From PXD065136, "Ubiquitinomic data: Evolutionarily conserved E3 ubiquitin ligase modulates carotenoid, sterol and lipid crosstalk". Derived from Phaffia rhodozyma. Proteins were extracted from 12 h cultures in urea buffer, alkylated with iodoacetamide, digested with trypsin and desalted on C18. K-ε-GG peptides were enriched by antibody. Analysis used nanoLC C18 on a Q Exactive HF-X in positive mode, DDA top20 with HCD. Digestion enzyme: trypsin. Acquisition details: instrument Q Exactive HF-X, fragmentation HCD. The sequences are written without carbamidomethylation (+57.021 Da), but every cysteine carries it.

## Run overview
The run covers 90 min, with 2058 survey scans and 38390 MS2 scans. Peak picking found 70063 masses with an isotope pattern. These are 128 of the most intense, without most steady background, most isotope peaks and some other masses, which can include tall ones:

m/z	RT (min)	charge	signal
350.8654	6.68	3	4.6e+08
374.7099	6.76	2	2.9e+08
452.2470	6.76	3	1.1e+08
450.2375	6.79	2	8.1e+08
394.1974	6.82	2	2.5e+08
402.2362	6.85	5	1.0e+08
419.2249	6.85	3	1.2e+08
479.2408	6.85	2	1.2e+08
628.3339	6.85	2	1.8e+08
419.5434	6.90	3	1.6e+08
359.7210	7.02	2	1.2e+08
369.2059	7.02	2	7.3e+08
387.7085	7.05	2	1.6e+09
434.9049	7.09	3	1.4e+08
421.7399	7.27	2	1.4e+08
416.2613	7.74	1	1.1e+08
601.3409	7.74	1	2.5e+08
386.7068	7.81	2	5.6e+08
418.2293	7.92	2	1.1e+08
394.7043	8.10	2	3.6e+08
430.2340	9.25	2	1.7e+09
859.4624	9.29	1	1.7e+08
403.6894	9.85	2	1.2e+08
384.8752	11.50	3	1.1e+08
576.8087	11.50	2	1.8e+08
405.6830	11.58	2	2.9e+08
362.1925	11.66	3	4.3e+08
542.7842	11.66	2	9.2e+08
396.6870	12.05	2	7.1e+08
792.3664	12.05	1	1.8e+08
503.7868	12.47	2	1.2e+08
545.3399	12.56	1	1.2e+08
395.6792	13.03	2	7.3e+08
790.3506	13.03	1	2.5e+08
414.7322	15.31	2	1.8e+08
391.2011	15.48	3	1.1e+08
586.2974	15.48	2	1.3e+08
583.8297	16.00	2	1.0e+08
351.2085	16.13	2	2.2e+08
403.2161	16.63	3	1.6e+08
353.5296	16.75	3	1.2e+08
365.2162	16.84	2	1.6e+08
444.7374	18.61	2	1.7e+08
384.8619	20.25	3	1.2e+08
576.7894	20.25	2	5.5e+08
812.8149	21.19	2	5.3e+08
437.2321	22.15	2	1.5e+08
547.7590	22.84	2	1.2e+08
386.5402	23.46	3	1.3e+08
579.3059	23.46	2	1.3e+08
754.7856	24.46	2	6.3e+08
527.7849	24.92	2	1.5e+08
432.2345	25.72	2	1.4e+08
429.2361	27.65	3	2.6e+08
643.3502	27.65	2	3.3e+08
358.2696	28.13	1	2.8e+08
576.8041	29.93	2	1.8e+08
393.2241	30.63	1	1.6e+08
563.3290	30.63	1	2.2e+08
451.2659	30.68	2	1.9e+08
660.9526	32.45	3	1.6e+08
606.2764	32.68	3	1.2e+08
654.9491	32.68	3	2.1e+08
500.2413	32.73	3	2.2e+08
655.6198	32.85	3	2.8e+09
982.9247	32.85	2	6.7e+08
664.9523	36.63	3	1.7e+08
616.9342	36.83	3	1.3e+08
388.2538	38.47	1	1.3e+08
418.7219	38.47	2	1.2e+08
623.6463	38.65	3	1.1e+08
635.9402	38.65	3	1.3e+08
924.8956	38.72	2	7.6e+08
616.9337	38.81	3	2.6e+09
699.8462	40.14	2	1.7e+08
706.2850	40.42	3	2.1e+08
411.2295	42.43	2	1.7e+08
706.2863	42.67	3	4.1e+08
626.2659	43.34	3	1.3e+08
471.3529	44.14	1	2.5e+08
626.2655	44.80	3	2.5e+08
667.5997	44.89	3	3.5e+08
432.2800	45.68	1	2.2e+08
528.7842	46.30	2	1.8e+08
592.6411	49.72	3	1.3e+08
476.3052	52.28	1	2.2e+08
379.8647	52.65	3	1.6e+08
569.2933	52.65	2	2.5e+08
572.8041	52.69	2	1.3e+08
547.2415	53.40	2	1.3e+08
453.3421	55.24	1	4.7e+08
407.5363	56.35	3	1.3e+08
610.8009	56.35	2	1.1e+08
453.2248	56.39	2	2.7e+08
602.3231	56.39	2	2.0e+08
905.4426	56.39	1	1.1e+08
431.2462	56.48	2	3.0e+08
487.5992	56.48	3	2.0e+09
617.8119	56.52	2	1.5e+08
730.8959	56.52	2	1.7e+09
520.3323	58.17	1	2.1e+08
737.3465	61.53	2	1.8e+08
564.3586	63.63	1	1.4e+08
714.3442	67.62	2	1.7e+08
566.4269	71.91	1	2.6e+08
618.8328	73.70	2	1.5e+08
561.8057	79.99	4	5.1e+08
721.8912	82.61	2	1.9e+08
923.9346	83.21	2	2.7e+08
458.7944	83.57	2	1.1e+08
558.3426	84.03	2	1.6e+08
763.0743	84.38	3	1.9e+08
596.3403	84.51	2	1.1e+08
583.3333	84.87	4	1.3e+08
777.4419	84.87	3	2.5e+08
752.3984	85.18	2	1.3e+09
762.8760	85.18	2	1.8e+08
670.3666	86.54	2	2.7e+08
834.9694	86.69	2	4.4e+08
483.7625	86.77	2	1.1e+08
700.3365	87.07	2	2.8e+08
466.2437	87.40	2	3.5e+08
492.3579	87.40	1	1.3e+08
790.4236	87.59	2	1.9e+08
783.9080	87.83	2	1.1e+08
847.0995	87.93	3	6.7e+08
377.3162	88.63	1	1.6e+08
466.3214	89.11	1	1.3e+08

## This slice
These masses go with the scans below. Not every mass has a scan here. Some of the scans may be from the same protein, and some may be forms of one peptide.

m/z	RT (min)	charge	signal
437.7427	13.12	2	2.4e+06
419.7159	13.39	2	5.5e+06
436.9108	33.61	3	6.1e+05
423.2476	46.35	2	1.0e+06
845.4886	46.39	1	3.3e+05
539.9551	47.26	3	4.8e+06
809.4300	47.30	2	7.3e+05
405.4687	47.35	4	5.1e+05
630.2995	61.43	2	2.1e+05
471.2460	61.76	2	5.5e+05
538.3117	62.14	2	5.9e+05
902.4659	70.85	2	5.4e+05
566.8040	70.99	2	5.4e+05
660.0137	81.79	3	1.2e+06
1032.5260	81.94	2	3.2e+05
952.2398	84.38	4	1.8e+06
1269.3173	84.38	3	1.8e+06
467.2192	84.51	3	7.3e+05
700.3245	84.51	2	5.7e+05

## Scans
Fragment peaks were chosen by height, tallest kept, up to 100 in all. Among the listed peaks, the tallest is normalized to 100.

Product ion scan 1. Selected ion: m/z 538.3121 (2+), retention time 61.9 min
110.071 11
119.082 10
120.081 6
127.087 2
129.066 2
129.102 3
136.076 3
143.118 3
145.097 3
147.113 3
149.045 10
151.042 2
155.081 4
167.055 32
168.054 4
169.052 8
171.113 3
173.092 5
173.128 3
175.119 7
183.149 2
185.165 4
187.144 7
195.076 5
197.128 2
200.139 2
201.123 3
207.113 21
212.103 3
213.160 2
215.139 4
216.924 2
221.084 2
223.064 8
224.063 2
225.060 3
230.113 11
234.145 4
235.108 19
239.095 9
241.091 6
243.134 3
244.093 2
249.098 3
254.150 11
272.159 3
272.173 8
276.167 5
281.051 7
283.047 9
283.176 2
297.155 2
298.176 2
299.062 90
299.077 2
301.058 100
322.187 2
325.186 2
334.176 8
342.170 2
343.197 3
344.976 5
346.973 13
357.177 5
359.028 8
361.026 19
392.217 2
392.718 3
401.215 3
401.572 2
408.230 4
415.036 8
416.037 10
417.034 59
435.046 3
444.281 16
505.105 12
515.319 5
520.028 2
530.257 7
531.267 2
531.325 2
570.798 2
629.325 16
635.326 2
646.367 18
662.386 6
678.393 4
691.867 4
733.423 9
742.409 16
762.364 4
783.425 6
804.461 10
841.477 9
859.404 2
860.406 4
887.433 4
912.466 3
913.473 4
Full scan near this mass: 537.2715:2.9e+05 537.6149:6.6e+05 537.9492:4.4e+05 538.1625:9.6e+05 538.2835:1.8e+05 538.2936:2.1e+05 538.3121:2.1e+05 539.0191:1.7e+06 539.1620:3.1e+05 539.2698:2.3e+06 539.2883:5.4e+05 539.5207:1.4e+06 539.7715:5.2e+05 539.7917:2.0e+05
Peptide matches:
1. ATVAAFAPLSK [probable, 90%]
Protein: Eukaryotic translation initiation factor 3 subunit I (TIF34, A0A0F7SN73, Phaffia rhodozyma)
Explained peaks: 120.08 [imm F], 129.10 [y1-18], 145.10 [a2], 147.11 [y1], 155.08 [b2-18], 173.09 [b2], 234.15 [y2], 254.15 [b3-18], 272.16 [b3], 325.19 [b4-18], 343.20 [b4], 444.28 [y4], 515.32 [y5], 662.39 [y6], 733.42 [y7], 804.46 [y8]
Another precursor seems to contribute: SFVIVEEPR/2 at m/z 538.29, with 175.12 [y1], 235.11 [b2], 272.17 [y2], 334.18 [b3], 401.22 [y3], 530.26 [y4], 629.33 [y5], 742.41 [y6], 841.48 [y7]

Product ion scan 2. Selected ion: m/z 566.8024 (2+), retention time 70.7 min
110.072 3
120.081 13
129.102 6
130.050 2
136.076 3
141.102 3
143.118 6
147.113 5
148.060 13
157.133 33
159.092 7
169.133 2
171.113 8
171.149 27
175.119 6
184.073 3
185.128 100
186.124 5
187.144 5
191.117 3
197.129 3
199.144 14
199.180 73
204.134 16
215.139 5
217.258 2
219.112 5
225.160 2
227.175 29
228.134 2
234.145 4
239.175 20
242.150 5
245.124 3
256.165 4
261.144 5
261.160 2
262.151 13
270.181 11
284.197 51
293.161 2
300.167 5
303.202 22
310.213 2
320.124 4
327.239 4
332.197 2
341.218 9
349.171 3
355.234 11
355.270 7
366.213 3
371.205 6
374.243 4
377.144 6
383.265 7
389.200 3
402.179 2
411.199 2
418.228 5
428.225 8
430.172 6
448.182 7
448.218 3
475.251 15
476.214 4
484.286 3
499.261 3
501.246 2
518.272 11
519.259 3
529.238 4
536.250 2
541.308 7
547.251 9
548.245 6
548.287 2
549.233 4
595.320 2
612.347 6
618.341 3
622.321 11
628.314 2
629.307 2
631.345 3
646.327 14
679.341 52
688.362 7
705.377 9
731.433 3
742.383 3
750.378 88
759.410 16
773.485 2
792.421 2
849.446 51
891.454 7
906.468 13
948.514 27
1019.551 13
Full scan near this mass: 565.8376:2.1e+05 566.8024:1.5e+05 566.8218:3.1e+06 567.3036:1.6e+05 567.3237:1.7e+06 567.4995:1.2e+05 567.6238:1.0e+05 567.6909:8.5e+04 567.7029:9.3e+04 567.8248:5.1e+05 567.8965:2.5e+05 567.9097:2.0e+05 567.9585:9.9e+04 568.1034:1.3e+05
Peptide matches:
1. GAIWSVAVDSK [probable, 90%]
Protein: Eukaryotic translation initiation factor 3 subunit I (TIF34, A0A0F7SN73, Phaffia rhodozyma)
Explained peaks: 129.10 [y1-18], 147.11 [y1], 159.09 [imm W], 234.15 [y2], 242.15 [b3], 349.17 [y3], 428.23 [b4], 618.34 [y6], 705.38 [y7], 891.45 [y8]

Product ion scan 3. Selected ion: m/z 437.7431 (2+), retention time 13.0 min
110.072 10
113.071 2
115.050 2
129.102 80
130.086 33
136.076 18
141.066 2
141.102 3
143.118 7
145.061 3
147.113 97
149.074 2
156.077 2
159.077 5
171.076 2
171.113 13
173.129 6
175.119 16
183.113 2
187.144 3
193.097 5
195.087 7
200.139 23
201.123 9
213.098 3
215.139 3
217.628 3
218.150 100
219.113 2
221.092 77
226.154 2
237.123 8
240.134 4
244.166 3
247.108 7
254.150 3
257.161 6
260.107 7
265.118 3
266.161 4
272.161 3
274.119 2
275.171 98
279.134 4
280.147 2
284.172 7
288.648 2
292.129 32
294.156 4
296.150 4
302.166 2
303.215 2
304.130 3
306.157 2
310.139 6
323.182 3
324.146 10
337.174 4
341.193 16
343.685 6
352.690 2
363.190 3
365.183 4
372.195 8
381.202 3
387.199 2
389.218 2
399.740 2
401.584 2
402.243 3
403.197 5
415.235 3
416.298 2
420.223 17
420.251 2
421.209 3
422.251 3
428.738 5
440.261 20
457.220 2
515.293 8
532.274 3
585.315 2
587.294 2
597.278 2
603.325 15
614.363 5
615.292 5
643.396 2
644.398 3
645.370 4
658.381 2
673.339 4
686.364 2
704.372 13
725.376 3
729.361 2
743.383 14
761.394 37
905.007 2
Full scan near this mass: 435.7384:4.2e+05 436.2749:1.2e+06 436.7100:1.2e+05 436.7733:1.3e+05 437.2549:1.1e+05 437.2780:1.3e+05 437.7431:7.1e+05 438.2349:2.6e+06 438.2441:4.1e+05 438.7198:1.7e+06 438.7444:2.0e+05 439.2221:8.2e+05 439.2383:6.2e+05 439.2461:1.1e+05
Peptide matches:
1. LGTYVGHK [secure, 99%]
Protein: Eukaryotic translation initiation factor 3 subunit I (TIF34, A0A0F7SN73, Phaffia rhodozyma)
Explained peaks: 110.07 [imm H], 129.10 [y1-18], 130.09 [y1-17], 136.08 [imm Y], 143.12 [a2], 147.11 [y1], 171.11 [b2], 244.17 [a3], 254.15 [b3-18], 266.16 [y2-18], 272.16 [b3], 284.17 [y2], 294.16 [internal VGH], 302.17 [y5(2+)], 323.18 [y3-18], 341.19 [y3], 343.69 [y6-18(2+)], 352.69 [y6(2+)], 372.20 [y7-18(2+)], 381.20 [y7(2+)], 421.21 [internal GTYV], 422.25 [y4-18], 428.74 [prec-18(2+)], 440.26 [y4], 457.22 [internal YVGH], 603.33 [y5], 686.36 [y6-18], 704.37 [y6], 743.38 [y7-18], 761.39 [y7]

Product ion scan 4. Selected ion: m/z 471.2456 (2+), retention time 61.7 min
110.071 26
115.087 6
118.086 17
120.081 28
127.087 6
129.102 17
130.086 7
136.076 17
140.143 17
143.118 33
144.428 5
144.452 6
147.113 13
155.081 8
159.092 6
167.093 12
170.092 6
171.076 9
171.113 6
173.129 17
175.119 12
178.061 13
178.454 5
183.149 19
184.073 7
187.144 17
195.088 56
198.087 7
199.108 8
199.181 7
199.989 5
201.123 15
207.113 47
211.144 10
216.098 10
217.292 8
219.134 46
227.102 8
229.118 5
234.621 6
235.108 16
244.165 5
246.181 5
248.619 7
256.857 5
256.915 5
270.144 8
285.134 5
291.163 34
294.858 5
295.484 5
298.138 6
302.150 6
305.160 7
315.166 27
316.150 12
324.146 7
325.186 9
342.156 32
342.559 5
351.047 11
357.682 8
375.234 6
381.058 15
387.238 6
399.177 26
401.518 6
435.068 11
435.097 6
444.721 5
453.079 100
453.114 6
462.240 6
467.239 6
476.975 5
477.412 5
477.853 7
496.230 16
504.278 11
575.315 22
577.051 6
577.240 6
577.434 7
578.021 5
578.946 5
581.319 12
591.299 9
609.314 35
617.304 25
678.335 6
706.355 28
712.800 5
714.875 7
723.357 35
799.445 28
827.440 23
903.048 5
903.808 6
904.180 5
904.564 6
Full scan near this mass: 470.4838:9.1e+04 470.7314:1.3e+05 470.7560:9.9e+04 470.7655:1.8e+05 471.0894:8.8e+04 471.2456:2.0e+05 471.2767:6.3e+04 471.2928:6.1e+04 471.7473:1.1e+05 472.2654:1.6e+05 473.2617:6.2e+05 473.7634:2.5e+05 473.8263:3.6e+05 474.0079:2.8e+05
Peptide matches:
1. GHFGPLNTV [secure, 99%]
Protein: Eukaryotic translation initiation factor 3 subunit I (TIF34, A0A0F7SN73, Phaffia rhodozyma)
Explained peaks: 110.07 [imm H], 118.09 [y1], 120.08 [imm F], 167.09 [a2], 195.09 [b2], 201.12 [y2-18], 219.13 [y2], 248.62 [b5(2+)], 302.15 [internal FGP], 305.16 [b6(2+)], 315.17 [y3-18], 316.15 [y3-17], 324.15 [b3-18], 325.19 [internal PLN], 342.16 [b3], 399.18 [b4], 462.24 [prec-18(2+)], 496.23 [b5], 581.32 [a6], 591.30 [b6-18], 609.31 [b6], 723.36 [b7]

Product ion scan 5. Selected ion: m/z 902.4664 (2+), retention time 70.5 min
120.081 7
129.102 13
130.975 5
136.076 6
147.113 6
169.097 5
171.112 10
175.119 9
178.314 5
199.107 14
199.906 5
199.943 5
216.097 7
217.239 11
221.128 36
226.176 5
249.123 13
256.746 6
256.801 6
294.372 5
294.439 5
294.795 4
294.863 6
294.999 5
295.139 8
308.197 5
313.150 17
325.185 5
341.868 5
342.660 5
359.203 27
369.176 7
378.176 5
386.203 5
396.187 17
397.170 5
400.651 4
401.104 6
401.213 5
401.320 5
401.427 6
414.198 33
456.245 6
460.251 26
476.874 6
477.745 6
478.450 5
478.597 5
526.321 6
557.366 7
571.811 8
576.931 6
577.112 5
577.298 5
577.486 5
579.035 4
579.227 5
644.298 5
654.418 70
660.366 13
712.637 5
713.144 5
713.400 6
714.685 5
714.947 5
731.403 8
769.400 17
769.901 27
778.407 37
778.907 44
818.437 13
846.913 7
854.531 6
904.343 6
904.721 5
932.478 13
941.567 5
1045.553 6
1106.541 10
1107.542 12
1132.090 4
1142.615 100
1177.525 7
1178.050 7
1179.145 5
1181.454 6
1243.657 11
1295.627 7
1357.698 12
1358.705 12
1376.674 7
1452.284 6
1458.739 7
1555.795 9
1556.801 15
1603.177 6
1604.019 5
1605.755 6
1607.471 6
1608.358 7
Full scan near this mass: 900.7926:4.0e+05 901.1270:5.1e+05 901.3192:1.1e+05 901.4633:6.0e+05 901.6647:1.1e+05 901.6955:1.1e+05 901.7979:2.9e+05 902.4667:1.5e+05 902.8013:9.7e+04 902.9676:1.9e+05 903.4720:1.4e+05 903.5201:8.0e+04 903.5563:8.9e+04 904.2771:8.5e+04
Peptide matches:
1. TFPTNTPLNSASITPSR [secure, 99%]
Protein: Eukaryotic translation initiation factor 3 subunit I (TIF34, A0A0F7SN73, Phaffia rhodozyma)
Explained peaks: 120.08 [imm F], 175.12 [y1], 221.13 [a2], 249.12 [b2], 295.14 [internal PTN-18], 313.15 [internal PTN], 325.19 [internal PLN], 359.20 [y3], 386.20 [internal LNSA], 414.20 [internal PTNT], 460.25 [y4], 571.81 [y11(2+)], 644.30 [b6-18], 660.37 [y6], 731.40 [y7], 769.40 [y15-18(2+)], 769.90 [y15-18(2+) isotope], 778.41 [y15(2+)], 778.91 [y15(2+) isotope], 818.44 [y8], 932.48 [y9], 1045.55 [y10], 1142.62 [y11], 1243.66 [y12], 1357.70 [y13], 1358.71 [y13 isotope], 1458.74 [y14], 1555.80 [y15], 1556.80 [y15 isotope]

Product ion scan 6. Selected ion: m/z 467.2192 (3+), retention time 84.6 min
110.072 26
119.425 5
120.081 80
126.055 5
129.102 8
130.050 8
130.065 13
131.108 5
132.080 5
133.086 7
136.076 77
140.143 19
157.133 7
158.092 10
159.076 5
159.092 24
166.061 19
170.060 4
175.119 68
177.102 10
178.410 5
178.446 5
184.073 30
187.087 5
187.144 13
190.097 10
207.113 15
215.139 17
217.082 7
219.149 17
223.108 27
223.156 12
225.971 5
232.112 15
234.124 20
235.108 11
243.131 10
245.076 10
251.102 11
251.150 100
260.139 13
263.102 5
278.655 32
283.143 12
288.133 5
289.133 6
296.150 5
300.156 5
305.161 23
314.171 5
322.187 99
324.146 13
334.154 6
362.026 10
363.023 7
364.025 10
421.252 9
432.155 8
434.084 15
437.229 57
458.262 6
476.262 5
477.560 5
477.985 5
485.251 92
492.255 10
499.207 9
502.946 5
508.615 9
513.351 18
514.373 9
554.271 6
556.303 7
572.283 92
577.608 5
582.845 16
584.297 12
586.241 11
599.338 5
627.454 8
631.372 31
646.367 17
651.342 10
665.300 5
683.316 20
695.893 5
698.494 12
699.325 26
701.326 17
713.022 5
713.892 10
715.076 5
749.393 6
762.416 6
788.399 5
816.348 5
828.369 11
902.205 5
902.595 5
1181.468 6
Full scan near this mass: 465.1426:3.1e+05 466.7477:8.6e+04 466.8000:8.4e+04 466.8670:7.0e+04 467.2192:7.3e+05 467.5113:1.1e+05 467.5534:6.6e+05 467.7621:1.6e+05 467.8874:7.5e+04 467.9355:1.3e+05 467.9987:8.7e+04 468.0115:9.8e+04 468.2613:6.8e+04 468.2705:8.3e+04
Peptide matches:
1. LHWFDESYFR [secure, 99%]
Protein: Eukaryotic translation initiation factor 3 subunit I (TIF34, A0A0F7SN73, Phaffia rhodozyma)
Explained peaks: 110.07 [imm H], 120.08 [imm F], 136.08 [imm Y], 158.09 [y1-17], 159.09 [imm W], 175.12 [y1], 217.08 [internal ES], 223.11 [internal SY-28], 223.16 [a2], 235.11 [internal FD-28], 243.13 [y3(2+)], 245.08 [internal DE], 251.10 [internal SY], 251.15 [b2], 263.10 [internal FD], 296.15 [internal HW-28], 305.16 [y2-17], 322.19 [y2], 324.15 [internal HW], 334.15 [internal WF], 437.23 [b3], 485.25 [y3], 554.27 [y4-18], 556.30 [a4], 572.28 [y4], 584.30 [b4], 586.24 [internal HWFD], 683.32 [y5-18], 699.33 [b5], 701.33 [y5], 816.35 [y6], 828.37 [b6]

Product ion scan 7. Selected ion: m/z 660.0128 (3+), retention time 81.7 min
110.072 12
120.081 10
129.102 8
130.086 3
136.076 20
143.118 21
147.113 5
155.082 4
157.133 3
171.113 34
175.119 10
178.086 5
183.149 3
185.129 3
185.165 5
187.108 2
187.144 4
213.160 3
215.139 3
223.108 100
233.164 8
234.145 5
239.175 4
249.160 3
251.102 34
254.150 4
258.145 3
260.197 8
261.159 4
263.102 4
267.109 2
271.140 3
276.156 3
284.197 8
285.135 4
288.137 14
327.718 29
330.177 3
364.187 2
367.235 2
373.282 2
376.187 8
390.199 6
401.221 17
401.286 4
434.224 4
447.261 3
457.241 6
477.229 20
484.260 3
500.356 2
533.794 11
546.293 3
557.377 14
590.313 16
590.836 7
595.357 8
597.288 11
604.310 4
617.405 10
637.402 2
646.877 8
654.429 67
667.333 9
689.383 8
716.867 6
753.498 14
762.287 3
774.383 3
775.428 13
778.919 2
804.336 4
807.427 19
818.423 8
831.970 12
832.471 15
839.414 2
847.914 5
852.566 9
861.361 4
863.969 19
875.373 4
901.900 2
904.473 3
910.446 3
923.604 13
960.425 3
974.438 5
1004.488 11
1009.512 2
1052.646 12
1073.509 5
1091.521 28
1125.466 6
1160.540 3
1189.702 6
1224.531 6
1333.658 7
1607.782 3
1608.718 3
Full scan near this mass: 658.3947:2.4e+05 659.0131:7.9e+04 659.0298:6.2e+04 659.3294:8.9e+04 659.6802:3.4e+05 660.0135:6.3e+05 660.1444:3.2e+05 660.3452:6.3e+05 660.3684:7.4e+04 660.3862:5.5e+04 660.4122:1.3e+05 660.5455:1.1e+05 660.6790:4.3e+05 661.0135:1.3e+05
Peptide matches:
1. VALFDVK[GG]SGEEVLSNEK [probable, 90%]
2. SYIGM[Oxidation]GYHEAVVPGVILR picked at isotope +1 [outside chance, 5%]
Another sequence also explains some of the peaks.
Protein: Eukaryotic translation initiation factor 3 subunit I (TIF34, A0A0F7SN73, Phaffia rhodozyma)
Explained peaks (best match): 120.08 [imm F], 129.10 [y1-18], 130.09 [y1-17], 143.12 [a2], 147.11 [y1], 171.11 [b2], 258.15 [y2-18], 276.16 [y2], 284.20 [b3], 376.19 [internal LFD], 390.20 [y3], 457.24 [internal DVK[GG]], 477.23 [y4], 546.29 [b5], 590.31 [y5], 604.31 [internal FDVK[GG]], 667.33 [y11(2+)], 689.38 [y6], 716.87 [y12(2+)], 774.38 [y13(2+)], 818.42 [y7], 847.91 [y14(2+)], 1004.49 [y9], 1073.51 [y10-18], 1091.52 [y10], 1333.66 [y11]

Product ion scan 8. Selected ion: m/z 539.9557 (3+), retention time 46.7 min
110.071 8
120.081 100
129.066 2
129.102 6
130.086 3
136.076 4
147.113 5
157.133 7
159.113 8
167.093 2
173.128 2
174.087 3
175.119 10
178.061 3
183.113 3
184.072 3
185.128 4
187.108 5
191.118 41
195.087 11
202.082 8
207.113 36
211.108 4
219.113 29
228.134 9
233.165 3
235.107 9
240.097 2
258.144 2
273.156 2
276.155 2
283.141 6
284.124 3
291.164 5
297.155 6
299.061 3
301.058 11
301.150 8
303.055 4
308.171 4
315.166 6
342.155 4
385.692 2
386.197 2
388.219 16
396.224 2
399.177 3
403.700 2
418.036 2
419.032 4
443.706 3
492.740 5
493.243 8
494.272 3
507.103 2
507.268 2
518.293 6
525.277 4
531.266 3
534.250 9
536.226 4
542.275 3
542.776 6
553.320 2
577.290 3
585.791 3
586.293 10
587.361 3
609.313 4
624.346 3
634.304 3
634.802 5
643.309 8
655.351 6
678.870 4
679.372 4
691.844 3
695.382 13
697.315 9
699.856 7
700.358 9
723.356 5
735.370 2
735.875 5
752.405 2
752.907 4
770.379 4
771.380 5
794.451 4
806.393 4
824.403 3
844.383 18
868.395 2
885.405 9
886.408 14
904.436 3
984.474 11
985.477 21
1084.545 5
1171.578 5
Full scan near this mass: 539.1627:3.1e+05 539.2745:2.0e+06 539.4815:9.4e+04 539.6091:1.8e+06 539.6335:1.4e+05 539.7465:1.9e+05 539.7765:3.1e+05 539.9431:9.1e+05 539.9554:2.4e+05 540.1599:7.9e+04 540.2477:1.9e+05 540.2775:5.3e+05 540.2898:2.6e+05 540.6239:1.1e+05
Relative to scan 4, this peptide measures about 676.37 Da heavier. Recurring here: that scan's b2, b3, b4, b6 and b7. Moved by the same mass: scan 4's y1 to 794.45 (y8 here).
Peptide matches:
1. GHFGPLNTVAVHPSGK [secure, 99%]
Protein: Eukaryotic translation initiation factor 3 subunit I (TIF34, A0A0F7SN73, Phaffia rhodozyma)
Explained peaks: 110.07 [imm H], 120.08 [imm F], 129.10 [y1-18], 130.09 [y1-17], 147.11 [y1], 167.09 [a2], 187.11 [y2-17], 195.09 [b2], 273.16 [y3-18], 291.16 [y3], 297.16 [internal NTV-18], 308.17 [internal AVH], 315.17 [internal NTV], 342.16 [b3], 388.22 [y4], 399.18 [b4], 403.70 [b8-18(2+)], 507.27 [y5-18], 525.28 [y5], 609.31 [b6], 624.35 [y6], 695.38 [y7], 723.36 [b7], 794.45 [y8], 806.39 [b8-18], 824.40 [b8]

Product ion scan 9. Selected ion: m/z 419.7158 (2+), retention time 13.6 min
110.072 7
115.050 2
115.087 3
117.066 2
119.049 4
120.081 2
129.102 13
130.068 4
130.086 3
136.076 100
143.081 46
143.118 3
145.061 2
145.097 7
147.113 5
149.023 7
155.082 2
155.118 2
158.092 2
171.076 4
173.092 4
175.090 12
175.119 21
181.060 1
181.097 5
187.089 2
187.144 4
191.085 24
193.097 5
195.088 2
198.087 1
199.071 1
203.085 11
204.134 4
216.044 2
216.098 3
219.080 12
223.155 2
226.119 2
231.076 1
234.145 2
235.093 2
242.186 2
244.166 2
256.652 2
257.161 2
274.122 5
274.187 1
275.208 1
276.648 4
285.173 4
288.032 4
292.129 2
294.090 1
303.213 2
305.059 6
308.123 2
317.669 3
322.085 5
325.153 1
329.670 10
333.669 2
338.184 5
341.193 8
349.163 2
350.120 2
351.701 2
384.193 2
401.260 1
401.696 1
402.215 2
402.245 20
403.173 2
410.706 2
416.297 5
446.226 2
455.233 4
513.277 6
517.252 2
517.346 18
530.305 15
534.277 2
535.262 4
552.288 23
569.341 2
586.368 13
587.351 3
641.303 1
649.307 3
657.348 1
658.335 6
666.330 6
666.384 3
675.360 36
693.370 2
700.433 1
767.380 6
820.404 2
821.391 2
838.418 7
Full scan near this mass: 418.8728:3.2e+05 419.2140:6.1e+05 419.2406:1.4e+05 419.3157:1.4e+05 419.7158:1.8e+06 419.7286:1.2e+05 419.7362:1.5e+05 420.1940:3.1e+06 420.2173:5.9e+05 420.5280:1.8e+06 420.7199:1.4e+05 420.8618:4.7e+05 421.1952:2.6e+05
Peptide matches:
1. SGYQGAVR picked at isotope +1 [favoured, 65%]
Protein: Eukaryotic translation initiation factor 3 subunit I (TIF34, A0A0F7SN73, Phaffia rhodozyma), if the peptide is right
Explained peaks: 117.07 [a2], 136.08 [imm Y], 145.06 [b2], 158.09 [y1-17], 175.12 [y1], 257.16 [y2-17], 274.19 [y2], 308.12 [b3], 402.25 [y4], 410.71 [prec-17(2+)], 513.28 [y5-17], 530.31 [y5], 693.37 [y6]

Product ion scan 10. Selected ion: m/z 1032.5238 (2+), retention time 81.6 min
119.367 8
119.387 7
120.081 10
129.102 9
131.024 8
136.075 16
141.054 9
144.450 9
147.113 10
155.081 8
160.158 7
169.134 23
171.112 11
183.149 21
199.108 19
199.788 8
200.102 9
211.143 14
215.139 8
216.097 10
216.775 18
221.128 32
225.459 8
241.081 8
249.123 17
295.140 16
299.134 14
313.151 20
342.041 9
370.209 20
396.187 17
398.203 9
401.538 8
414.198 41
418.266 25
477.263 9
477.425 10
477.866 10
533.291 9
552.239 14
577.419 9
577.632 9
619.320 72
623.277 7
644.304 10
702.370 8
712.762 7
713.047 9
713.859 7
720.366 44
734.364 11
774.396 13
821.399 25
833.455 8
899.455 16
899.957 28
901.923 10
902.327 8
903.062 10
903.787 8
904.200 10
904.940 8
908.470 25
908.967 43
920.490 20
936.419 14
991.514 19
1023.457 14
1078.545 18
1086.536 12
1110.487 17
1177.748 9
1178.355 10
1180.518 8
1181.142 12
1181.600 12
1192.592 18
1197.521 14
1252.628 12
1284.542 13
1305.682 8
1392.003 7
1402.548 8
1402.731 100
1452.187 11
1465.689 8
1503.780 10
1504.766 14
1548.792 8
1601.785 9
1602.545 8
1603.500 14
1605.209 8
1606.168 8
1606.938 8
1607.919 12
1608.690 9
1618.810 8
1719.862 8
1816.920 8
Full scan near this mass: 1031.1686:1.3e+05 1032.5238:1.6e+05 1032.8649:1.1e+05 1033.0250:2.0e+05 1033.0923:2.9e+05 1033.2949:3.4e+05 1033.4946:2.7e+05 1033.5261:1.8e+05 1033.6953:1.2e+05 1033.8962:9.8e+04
Compared with scan 5, this peptide measures about 260.11 Da heavier. The peaks in common include that scan's b2. Moved by the same mass: scan 5's y3 to 619.32 (y5 here), y4 to 720.37 (y6 here), y6 to 920.49 (y8 here), y7 to 991.51 (y9 here), y8 to 1078.55 (y10 here).
Peptide matches:
1. TFPTNTPLNSASITPSRPY [secure, 99%]
Protein: Eukaryotic translation initiation factor 3 subunit I (TIF34, A0A0F7SN73, Phaffia rhodozyma)
Explained peaks: 120.08 [imm F], 136.08 [imm Y], 221.13 [a2], 249.12 [b2], 295.14 [internal PTN-18], 313.15 [internal PTN], 414.20 [internal PTNT], 619.32 [y5], 644.30 [b6-18], 720.37 [y6], 833.46 [y7], 899.46 [y17-18(2+)], 899.96 [y17-17(2+)], 908.47 [y17(2+)], 908.97 [y17(2+) isotope], 920.49 [y8], 991.51 [y9], 1078.55 [y10], 1192.59 [y11], 1305.68 [y12], 1402.73 [y13], 1503.78 [y14]

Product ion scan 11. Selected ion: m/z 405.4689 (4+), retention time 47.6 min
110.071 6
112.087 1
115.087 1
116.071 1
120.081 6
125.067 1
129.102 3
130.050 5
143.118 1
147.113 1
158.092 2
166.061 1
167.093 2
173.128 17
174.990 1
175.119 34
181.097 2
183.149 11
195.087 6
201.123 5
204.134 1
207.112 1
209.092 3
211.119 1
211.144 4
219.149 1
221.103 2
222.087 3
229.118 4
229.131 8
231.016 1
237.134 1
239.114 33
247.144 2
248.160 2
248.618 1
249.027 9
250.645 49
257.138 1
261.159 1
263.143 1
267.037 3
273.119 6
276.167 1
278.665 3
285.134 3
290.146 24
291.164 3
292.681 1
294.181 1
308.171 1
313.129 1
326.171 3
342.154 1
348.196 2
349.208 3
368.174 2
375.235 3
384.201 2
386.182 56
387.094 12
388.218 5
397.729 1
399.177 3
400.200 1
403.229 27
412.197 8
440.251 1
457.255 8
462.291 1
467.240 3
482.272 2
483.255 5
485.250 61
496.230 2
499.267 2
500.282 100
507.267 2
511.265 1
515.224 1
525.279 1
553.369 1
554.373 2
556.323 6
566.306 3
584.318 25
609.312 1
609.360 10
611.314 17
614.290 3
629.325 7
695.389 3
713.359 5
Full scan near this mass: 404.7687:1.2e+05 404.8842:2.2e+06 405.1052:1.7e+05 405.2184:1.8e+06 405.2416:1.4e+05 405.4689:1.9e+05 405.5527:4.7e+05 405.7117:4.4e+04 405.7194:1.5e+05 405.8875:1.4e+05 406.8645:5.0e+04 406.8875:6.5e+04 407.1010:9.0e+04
Peptide matches:
1. GHFGPLNTVAVHPSGK picked at isotope +1 [probable, 90%]
Protein: Eukaryotic translation initiation factor 3 subunit I (TIF34, A0A0F7SN73, Phaffia rhodozyma)
Explained peaks: 110.07 [imm H], 120.08 [imm F], 129.10 [y1-18], 147.11 [y1], 167.09 [a2], 195.09 [b2], 204.13 [y2], 248.62 [b5(2+)], 263.14 [y5(2+)], 291.16 [y3], 342.15 [b3], 348.20 [y7(2+)], 388.22 [y4], 397.73 [y8(2+)], 399.18 [b4], 496.23 [b5], 507.27 [y5-18], 525.28 [y5], 609.31 [b6], 695.39 [y7]

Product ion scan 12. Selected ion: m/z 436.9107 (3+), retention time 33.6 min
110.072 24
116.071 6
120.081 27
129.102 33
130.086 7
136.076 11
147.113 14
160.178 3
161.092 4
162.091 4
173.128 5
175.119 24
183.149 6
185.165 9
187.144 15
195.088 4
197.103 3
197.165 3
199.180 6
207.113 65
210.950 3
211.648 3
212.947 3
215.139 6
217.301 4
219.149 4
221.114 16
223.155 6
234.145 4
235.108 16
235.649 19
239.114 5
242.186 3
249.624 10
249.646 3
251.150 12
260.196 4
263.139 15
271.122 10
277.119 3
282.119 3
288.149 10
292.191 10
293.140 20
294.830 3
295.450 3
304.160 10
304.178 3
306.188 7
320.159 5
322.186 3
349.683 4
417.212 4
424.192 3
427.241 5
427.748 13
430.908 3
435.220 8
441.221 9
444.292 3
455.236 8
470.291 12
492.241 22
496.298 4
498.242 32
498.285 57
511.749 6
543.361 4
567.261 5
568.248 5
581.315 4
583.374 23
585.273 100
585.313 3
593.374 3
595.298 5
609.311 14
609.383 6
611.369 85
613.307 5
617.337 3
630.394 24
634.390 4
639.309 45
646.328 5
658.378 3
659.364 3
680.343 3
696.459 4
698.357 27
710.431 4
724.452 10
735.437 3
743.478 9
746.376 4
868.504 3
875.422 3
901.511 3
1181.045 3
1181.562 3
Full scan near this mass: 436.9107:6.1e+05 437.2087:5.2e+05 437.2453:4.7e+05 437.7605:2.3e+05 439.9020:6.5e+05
Peptide matches:
1. MRPILLSGHER [secure, 99%]
Protein: Eukaryotic translation initiation factor 3 subunit I (TIF34, A0A0F7SN73, Phaffia rhodozyma)
Explained peaks: 110.07 [imm H], 175.12 [y1], 195.09 [internal GH], 221.11 [y3(2+)], 249.62 [y4(2+)], 249.65 [b4(2+)], 271.12 [b2-17], 282.12 [internal SGH], 288.15 [b2], 293.14 [y5(2+)], 304.16 [y2], 306.19 [b5(2+)], 349.68 [y6(2+)], 424.19 [y3-17], 430.91 [prec-18(3+)], 441.22 [y3], 470.29 [a4], 498.24 [y4], 498.29 [b4], 567.26 [y5-18], 568.25 [y5-17], 583.37 [a5], 585.27 [y5], 611.37 [b5], 680.34 [y6-18], 696.46 [a6], 698.36 [y6], 724.45 [b6], 868.50 [b8]

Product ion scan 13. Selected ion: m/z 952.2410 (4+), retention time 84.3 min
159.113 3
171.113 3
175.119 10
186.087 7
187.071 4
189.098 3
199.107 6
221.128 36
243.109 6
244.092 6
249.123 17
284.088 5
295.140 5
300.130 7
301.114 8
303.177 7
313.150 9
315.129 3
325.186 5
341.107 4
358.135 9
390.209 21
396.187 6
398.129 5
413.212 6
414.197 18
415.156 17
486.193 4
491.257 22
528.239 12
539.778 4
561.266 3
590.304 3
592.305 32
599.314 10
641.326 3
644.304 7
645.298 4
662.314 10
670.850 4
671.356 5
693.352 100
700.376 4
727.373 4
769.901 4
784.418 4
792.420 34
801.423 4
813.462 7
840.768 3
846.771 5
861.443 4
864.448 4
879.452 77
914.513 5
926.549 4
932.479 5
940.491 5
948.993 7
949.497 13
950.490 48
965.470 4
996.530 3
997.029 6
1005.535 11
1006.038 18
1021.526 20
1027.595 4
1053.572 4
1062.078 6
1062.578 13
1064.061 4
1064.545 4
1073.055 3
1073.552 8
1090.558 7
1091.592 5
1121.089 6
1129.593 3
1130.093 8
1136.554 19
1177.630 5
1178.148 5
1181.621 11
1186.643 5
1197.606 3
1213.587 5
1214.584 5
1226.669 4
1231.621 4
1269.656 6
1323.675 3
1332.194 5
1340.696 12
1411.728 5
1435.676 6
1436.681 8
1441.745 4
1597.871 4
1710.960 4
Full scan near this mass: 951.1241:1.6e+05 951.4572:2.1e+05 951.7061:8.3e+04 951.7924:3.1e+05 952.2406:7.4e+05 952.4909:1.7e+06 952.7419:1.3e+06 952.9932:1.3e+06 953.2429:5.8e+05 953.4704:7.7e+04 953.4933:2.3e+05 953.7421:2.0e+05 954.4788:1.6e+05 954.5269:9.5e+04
Peptide matches:
1. TFPTNTPLNSASITPSRPYVILGGGQDAASVTTTSQR [secure, 99%]
Protein: Eukaryotic translation initiation factor 3 subunit I (TIF34, A0A0F7SN73, Phaffia rhodozyma)
Explained peaks: 171.11 [internal LG], 175.12 [y1], 186.09 [internal GQ], 187.07 [internal DA], 199.11 [internal PT], 221.13 [a2], 243.11 [internal GGQ], 244.09 [internal QD], 249.12 [b2], 295.14 [internal PTN-18], 300.13 [internal GGGQ], 301.11 [internal GQD], 303.18 [y2], 313.15 [internal PTN], 315.13 [internal QDA], 325.19 [internal PLN], 358.14 [internal GGQD], 390.21 [y3], 414.20 [internal PTNT], 491.26 [y4], 561.27 [b5], 592.31 [y5], 644.30 [b6-18], 662.31 [b6], 693.35 [y6], 700.38 [internal PSRPYV], 792.42 [y7], 861.44 [y8-18], 879.45 [y8], 932.48 [y9-18], 950.49 [y9], 1021.53 [y10], 1064.55 [b20-17(2+)], 1073.06 [b20(2+)], 1073.55 [b20(2+) isotope], 1121.09 [b21-17(2+)], 1129.59 [b21(2+)], 1130.09 [b21(2+) isotope], 1136.55 [y11], 1177.63 [b22-17(2+)], 1213.59 [b12-18], 1214.58 [b12-18 isotope], 1435.68 [y15], 1436.68 [y15 isotope]

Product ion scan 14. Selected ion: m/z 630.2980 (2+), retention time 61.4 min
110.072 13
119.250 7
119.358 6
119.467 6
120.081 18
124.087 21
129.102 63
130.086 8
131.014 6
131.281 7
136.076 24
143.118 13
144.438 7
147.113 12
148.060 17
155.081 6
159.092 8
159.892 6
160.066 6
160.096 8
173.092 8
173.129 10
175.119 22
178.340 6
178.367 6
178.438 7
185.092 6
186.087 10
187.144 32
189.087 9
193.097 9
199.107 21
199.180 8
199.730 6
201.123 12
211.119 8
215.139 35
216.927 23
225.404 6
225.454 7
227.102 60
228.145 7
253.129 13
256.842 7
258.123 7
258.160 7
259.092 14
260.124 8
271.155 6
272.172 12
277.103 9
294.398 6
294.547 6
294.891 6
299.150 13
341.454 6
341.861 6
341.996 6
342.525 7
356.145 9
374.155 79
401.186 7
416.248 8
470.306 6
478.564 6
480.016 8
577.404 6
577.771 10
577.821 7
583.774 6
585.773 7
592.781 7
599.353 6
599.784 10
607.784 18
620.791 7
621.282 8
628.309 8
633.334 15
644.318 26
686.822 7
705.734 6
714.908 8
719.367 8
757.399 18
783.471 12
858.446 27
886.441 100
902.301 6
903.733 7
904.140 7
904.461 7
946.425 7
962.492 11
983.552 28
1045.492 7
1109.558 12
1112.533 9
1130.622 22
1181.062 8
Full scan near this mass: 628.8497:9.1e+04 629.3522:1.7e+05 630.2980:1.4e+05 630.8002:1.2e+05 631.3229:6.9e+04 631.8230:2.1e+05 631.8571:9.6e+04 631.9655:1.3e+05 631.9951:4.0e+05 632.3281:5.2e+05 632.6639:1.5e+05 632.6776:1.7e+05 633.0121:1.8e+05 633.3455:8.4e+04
Peptide matches:
1. ARPFGDLEPEE [probable, 90%]
Protein: Eukaryotic translation initiation factor 3 subunit I (TIF34, A0A0F7SN73, Phaffia rhodozyma)
Explained peaks: 120.08 [imm F], 148.06 [y1], 211.12 [b2-17], 228.15 [b2], 259.09 [y2-18], 277.10 [y2], 356.15 [y3-18], 374.16 [y3], 585.77 [y10-18(2+)], 644.32 [b6], 757.40 [b7], 858.45 [a8], 886.44 [b8], 1112.53 [b10]

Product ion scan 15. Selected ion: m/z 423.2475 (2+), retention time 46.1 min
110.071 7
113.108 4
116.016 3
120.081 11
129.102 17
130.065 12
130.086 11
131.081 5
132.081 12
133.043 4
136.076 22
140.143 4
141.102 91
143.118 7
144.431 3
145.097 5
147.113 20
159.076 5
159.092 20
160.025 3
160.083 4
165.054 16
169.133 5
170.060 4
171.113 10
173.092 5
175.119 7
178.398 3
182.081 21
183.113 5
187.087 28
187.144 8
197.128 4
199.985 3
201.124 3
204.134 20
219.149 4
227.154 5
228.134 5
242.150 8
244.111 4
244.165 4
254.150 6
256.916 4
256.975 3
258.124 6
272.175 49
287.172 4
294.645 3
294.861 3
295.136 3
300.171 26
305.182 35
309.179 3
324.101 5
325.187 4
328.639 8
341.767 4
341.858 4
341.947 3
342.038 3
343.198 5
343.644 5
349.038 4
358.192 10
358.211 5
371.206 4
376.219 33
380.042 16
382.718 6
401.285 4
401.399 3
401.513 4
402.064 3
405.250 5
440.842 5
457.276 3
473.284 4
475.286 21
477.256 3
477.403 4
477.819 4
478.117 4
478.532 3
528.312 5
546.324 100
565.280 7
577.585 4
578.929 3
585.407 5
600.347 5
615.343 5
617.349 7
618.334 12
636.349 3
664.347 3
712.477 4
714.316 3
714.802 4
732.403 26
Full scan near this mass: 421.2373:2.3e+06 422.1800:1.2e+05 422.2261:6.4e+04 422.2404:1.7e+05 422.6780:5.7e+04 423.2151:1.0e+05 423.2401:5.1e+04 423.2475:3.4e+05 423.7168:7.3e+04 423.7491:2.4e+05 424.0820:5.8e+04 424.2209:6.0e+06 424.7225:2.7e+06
Peptide matches:
1. LWAVATGK [secure, 99%]
Protein: Eukaryotic translation initiation factor 3 subunit I (TIF34, A0A0F7SN73, Phaffia rhodozyma)
Explained peaks: 129.10 [y1-18], 130.09 [y1-17], 131.08 [internal TG-28], 143.12 [internal AV-28], 145.10 [internal AT-28], 147.11 [y1], 159.08 [internal TG], 159.09 [imm W], 171.11 [internal AV], 173.09 [internal AT], 204.13 [y2], 242.15 [internal AVA], 258.12 [internal WA], 272.18 [a2], 287.17 [y3-18], 300.17 [b2], 305.18 [y3], 343.20 [internal AVAT], 358.19 [y7-17(2+)], 358.21 [y4-18], 371.21 [b3], 376.22 [y4], 457.28 [y5-18], 475.29 [y5], 528.31 [y6-18], 546.32 [y6], 732.40 [y7]

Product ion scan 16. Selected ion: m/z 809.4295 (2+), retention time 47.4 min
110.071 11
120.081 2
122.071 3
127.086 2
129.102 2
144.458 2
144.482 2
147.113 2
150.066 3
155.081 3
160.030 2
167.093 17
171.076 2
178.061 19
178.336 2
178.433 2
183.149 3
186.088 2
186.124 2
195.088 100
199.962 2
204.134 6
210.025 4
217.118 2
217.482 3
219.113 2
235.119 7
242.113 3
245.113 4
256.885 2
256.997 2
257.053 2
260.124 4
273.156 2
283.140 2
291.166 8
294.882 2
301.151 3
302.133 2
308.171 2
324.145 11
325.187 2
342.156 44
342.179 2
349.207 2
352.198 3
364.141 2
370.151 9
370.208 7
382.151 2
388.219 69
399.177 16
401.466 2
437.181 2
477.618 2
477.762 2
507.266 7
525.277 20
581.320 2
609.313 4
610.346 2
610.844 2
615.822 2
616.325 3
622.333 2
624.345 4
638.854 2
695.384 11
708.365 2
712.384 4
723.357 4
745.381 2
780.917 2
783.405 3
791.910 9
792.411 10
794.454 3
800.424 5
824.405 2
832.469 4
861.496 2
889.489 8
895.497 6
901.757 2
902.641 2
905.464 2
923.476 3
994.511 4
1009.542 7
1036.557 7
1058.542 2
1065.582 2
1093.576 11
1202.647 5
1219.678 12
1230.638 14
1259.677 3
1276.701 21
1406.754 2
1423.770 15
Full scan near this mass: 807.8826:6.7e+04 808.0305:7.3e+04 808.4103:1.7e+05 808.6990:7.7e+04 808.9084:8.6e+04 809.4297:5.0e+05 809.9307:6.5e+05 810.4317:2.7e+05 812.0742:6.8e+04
The same neutral mass as scan 8, in a different charge state. Recurring here: scan 8's b8, y1, y3, y4, y5, y6, y7 and y8.
Peptide matches:
1. GHFGPLNTVAVHPSGK [secure, 99%]
Protein: Eukaryotic translation initiation factor 3 subunit I (TIF34, A0A0F7SN73, Phaffia rhodozyma)
Explained peaks: 110.07 [imm H], 120.08 [imm F], 127.09 [internal GP-28], 129.10 [y1-18], 147.11 [y1], 155.08 [internal GP], 167.09 [a2], 186.12 [y2-18], 195.09 [b2], 204.13 [y2], 235.12 [internal HP], 242.11 [internal PSG], 273.16 [y3-18], 291.17 [y3], 308.17 [internal AVH], 324.15 [b3-18], 325.19 [internal PLN], 342.16 [b3], 370.21 [y4-18], 388.22 [y4], 399.18 [b4], 507.27 [y5-18], 525.28 [y5], 581.32 [a6], 609.31 [b6], 610.35 [y12(2+)], 610.84 [y12(2+) isotope], 615.82 [b12(2+)], 616.33 [b12(2+) isotope], 624.35 [y6], 638.85 [y13(2+)], 695.38 [y7], 712.38 [y14(2+)], 723.36 [b7], 780.92 [y15(2+)], 794.45 [y8], 800.42 [prec-18(2+)], 824.41 [b8], 895.50 [y9], 905.46 [b9-18], 923.48 [b9], 994.51 [b10], 1009.54 [y10], 1065.58 [a11], 1093.58 [b11], 1202.65 [y12-17], 1219.68 [y12], 1230.64 [b12], 1259.68 [y13-17], 1276.70 [y13], 1406.75 [y14-17], 1423.77 [y14]

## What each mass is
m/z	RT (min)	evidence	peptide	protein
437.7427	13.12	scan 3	LGTYVGHK	TIF34
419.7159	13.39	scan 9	SGYQGAVR picked at isotope +1 (uncertain)	TIF34, if the peptide is right
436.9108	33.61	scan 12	MRPILLSGHER	TIF34
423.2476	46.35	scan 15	LWAVATGK	TIF34
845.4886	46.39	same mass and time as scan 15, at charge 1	LWAVATGK	TIF34
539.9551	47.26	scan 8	GHFGPLNTVAVHPSGK	TIF34
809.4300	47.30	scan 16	GHFGPLNTVAVHPSGK	TIF34
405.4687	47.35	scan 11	GHFGPLNTVAVHPSGK picked at isotope +1	TIF34
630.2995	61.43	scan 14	ARPFGDLEPEE	TIF34
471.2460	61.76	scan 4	GHFGPLNTV	TIF34
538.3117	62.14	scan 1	ATVAAFAPLSK	TIF34
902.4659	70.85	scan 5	TFPTNTPLNSASITPSR	TIF34
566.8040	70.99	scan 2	GAIWSVAVDSK	TIF34
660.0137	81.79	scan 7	VALFDVK[GG]SGEEVLSNEK	TIF34
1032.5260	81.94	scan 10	TFPTNTPLNSASITPSRPY	TIF34
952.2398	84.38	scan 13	TFPTNTPLNSASITPSRPYVILGGGQDAASVTTTSQR	TIF34
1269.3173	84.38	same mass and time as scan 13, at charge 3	TFPTNTPLNSASITPSRPYVILGGGQDAASVTTTSQR	TIF34
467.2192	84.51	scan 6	LHWFDESYFR	TIF34
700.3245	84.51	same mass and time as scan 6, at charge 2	LHWFDESYFR	TIF34

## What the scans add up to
- Scans 1, 2, 3, 4, 5, 6, 7, 8, 10, 11, 12, 13, 14, 15 and 16: 13 peptides of Eukaryotic translation initiation factor 3 subunit I (TIF34, A0A0F7SN73, Phaffia rhodozyma). These scans cover residues 1-11, 45-63, 78-85, 150-160, 171-187, 227-263, 285-300 and 313-333 of its 333 residues. Scan 9 may belong here too.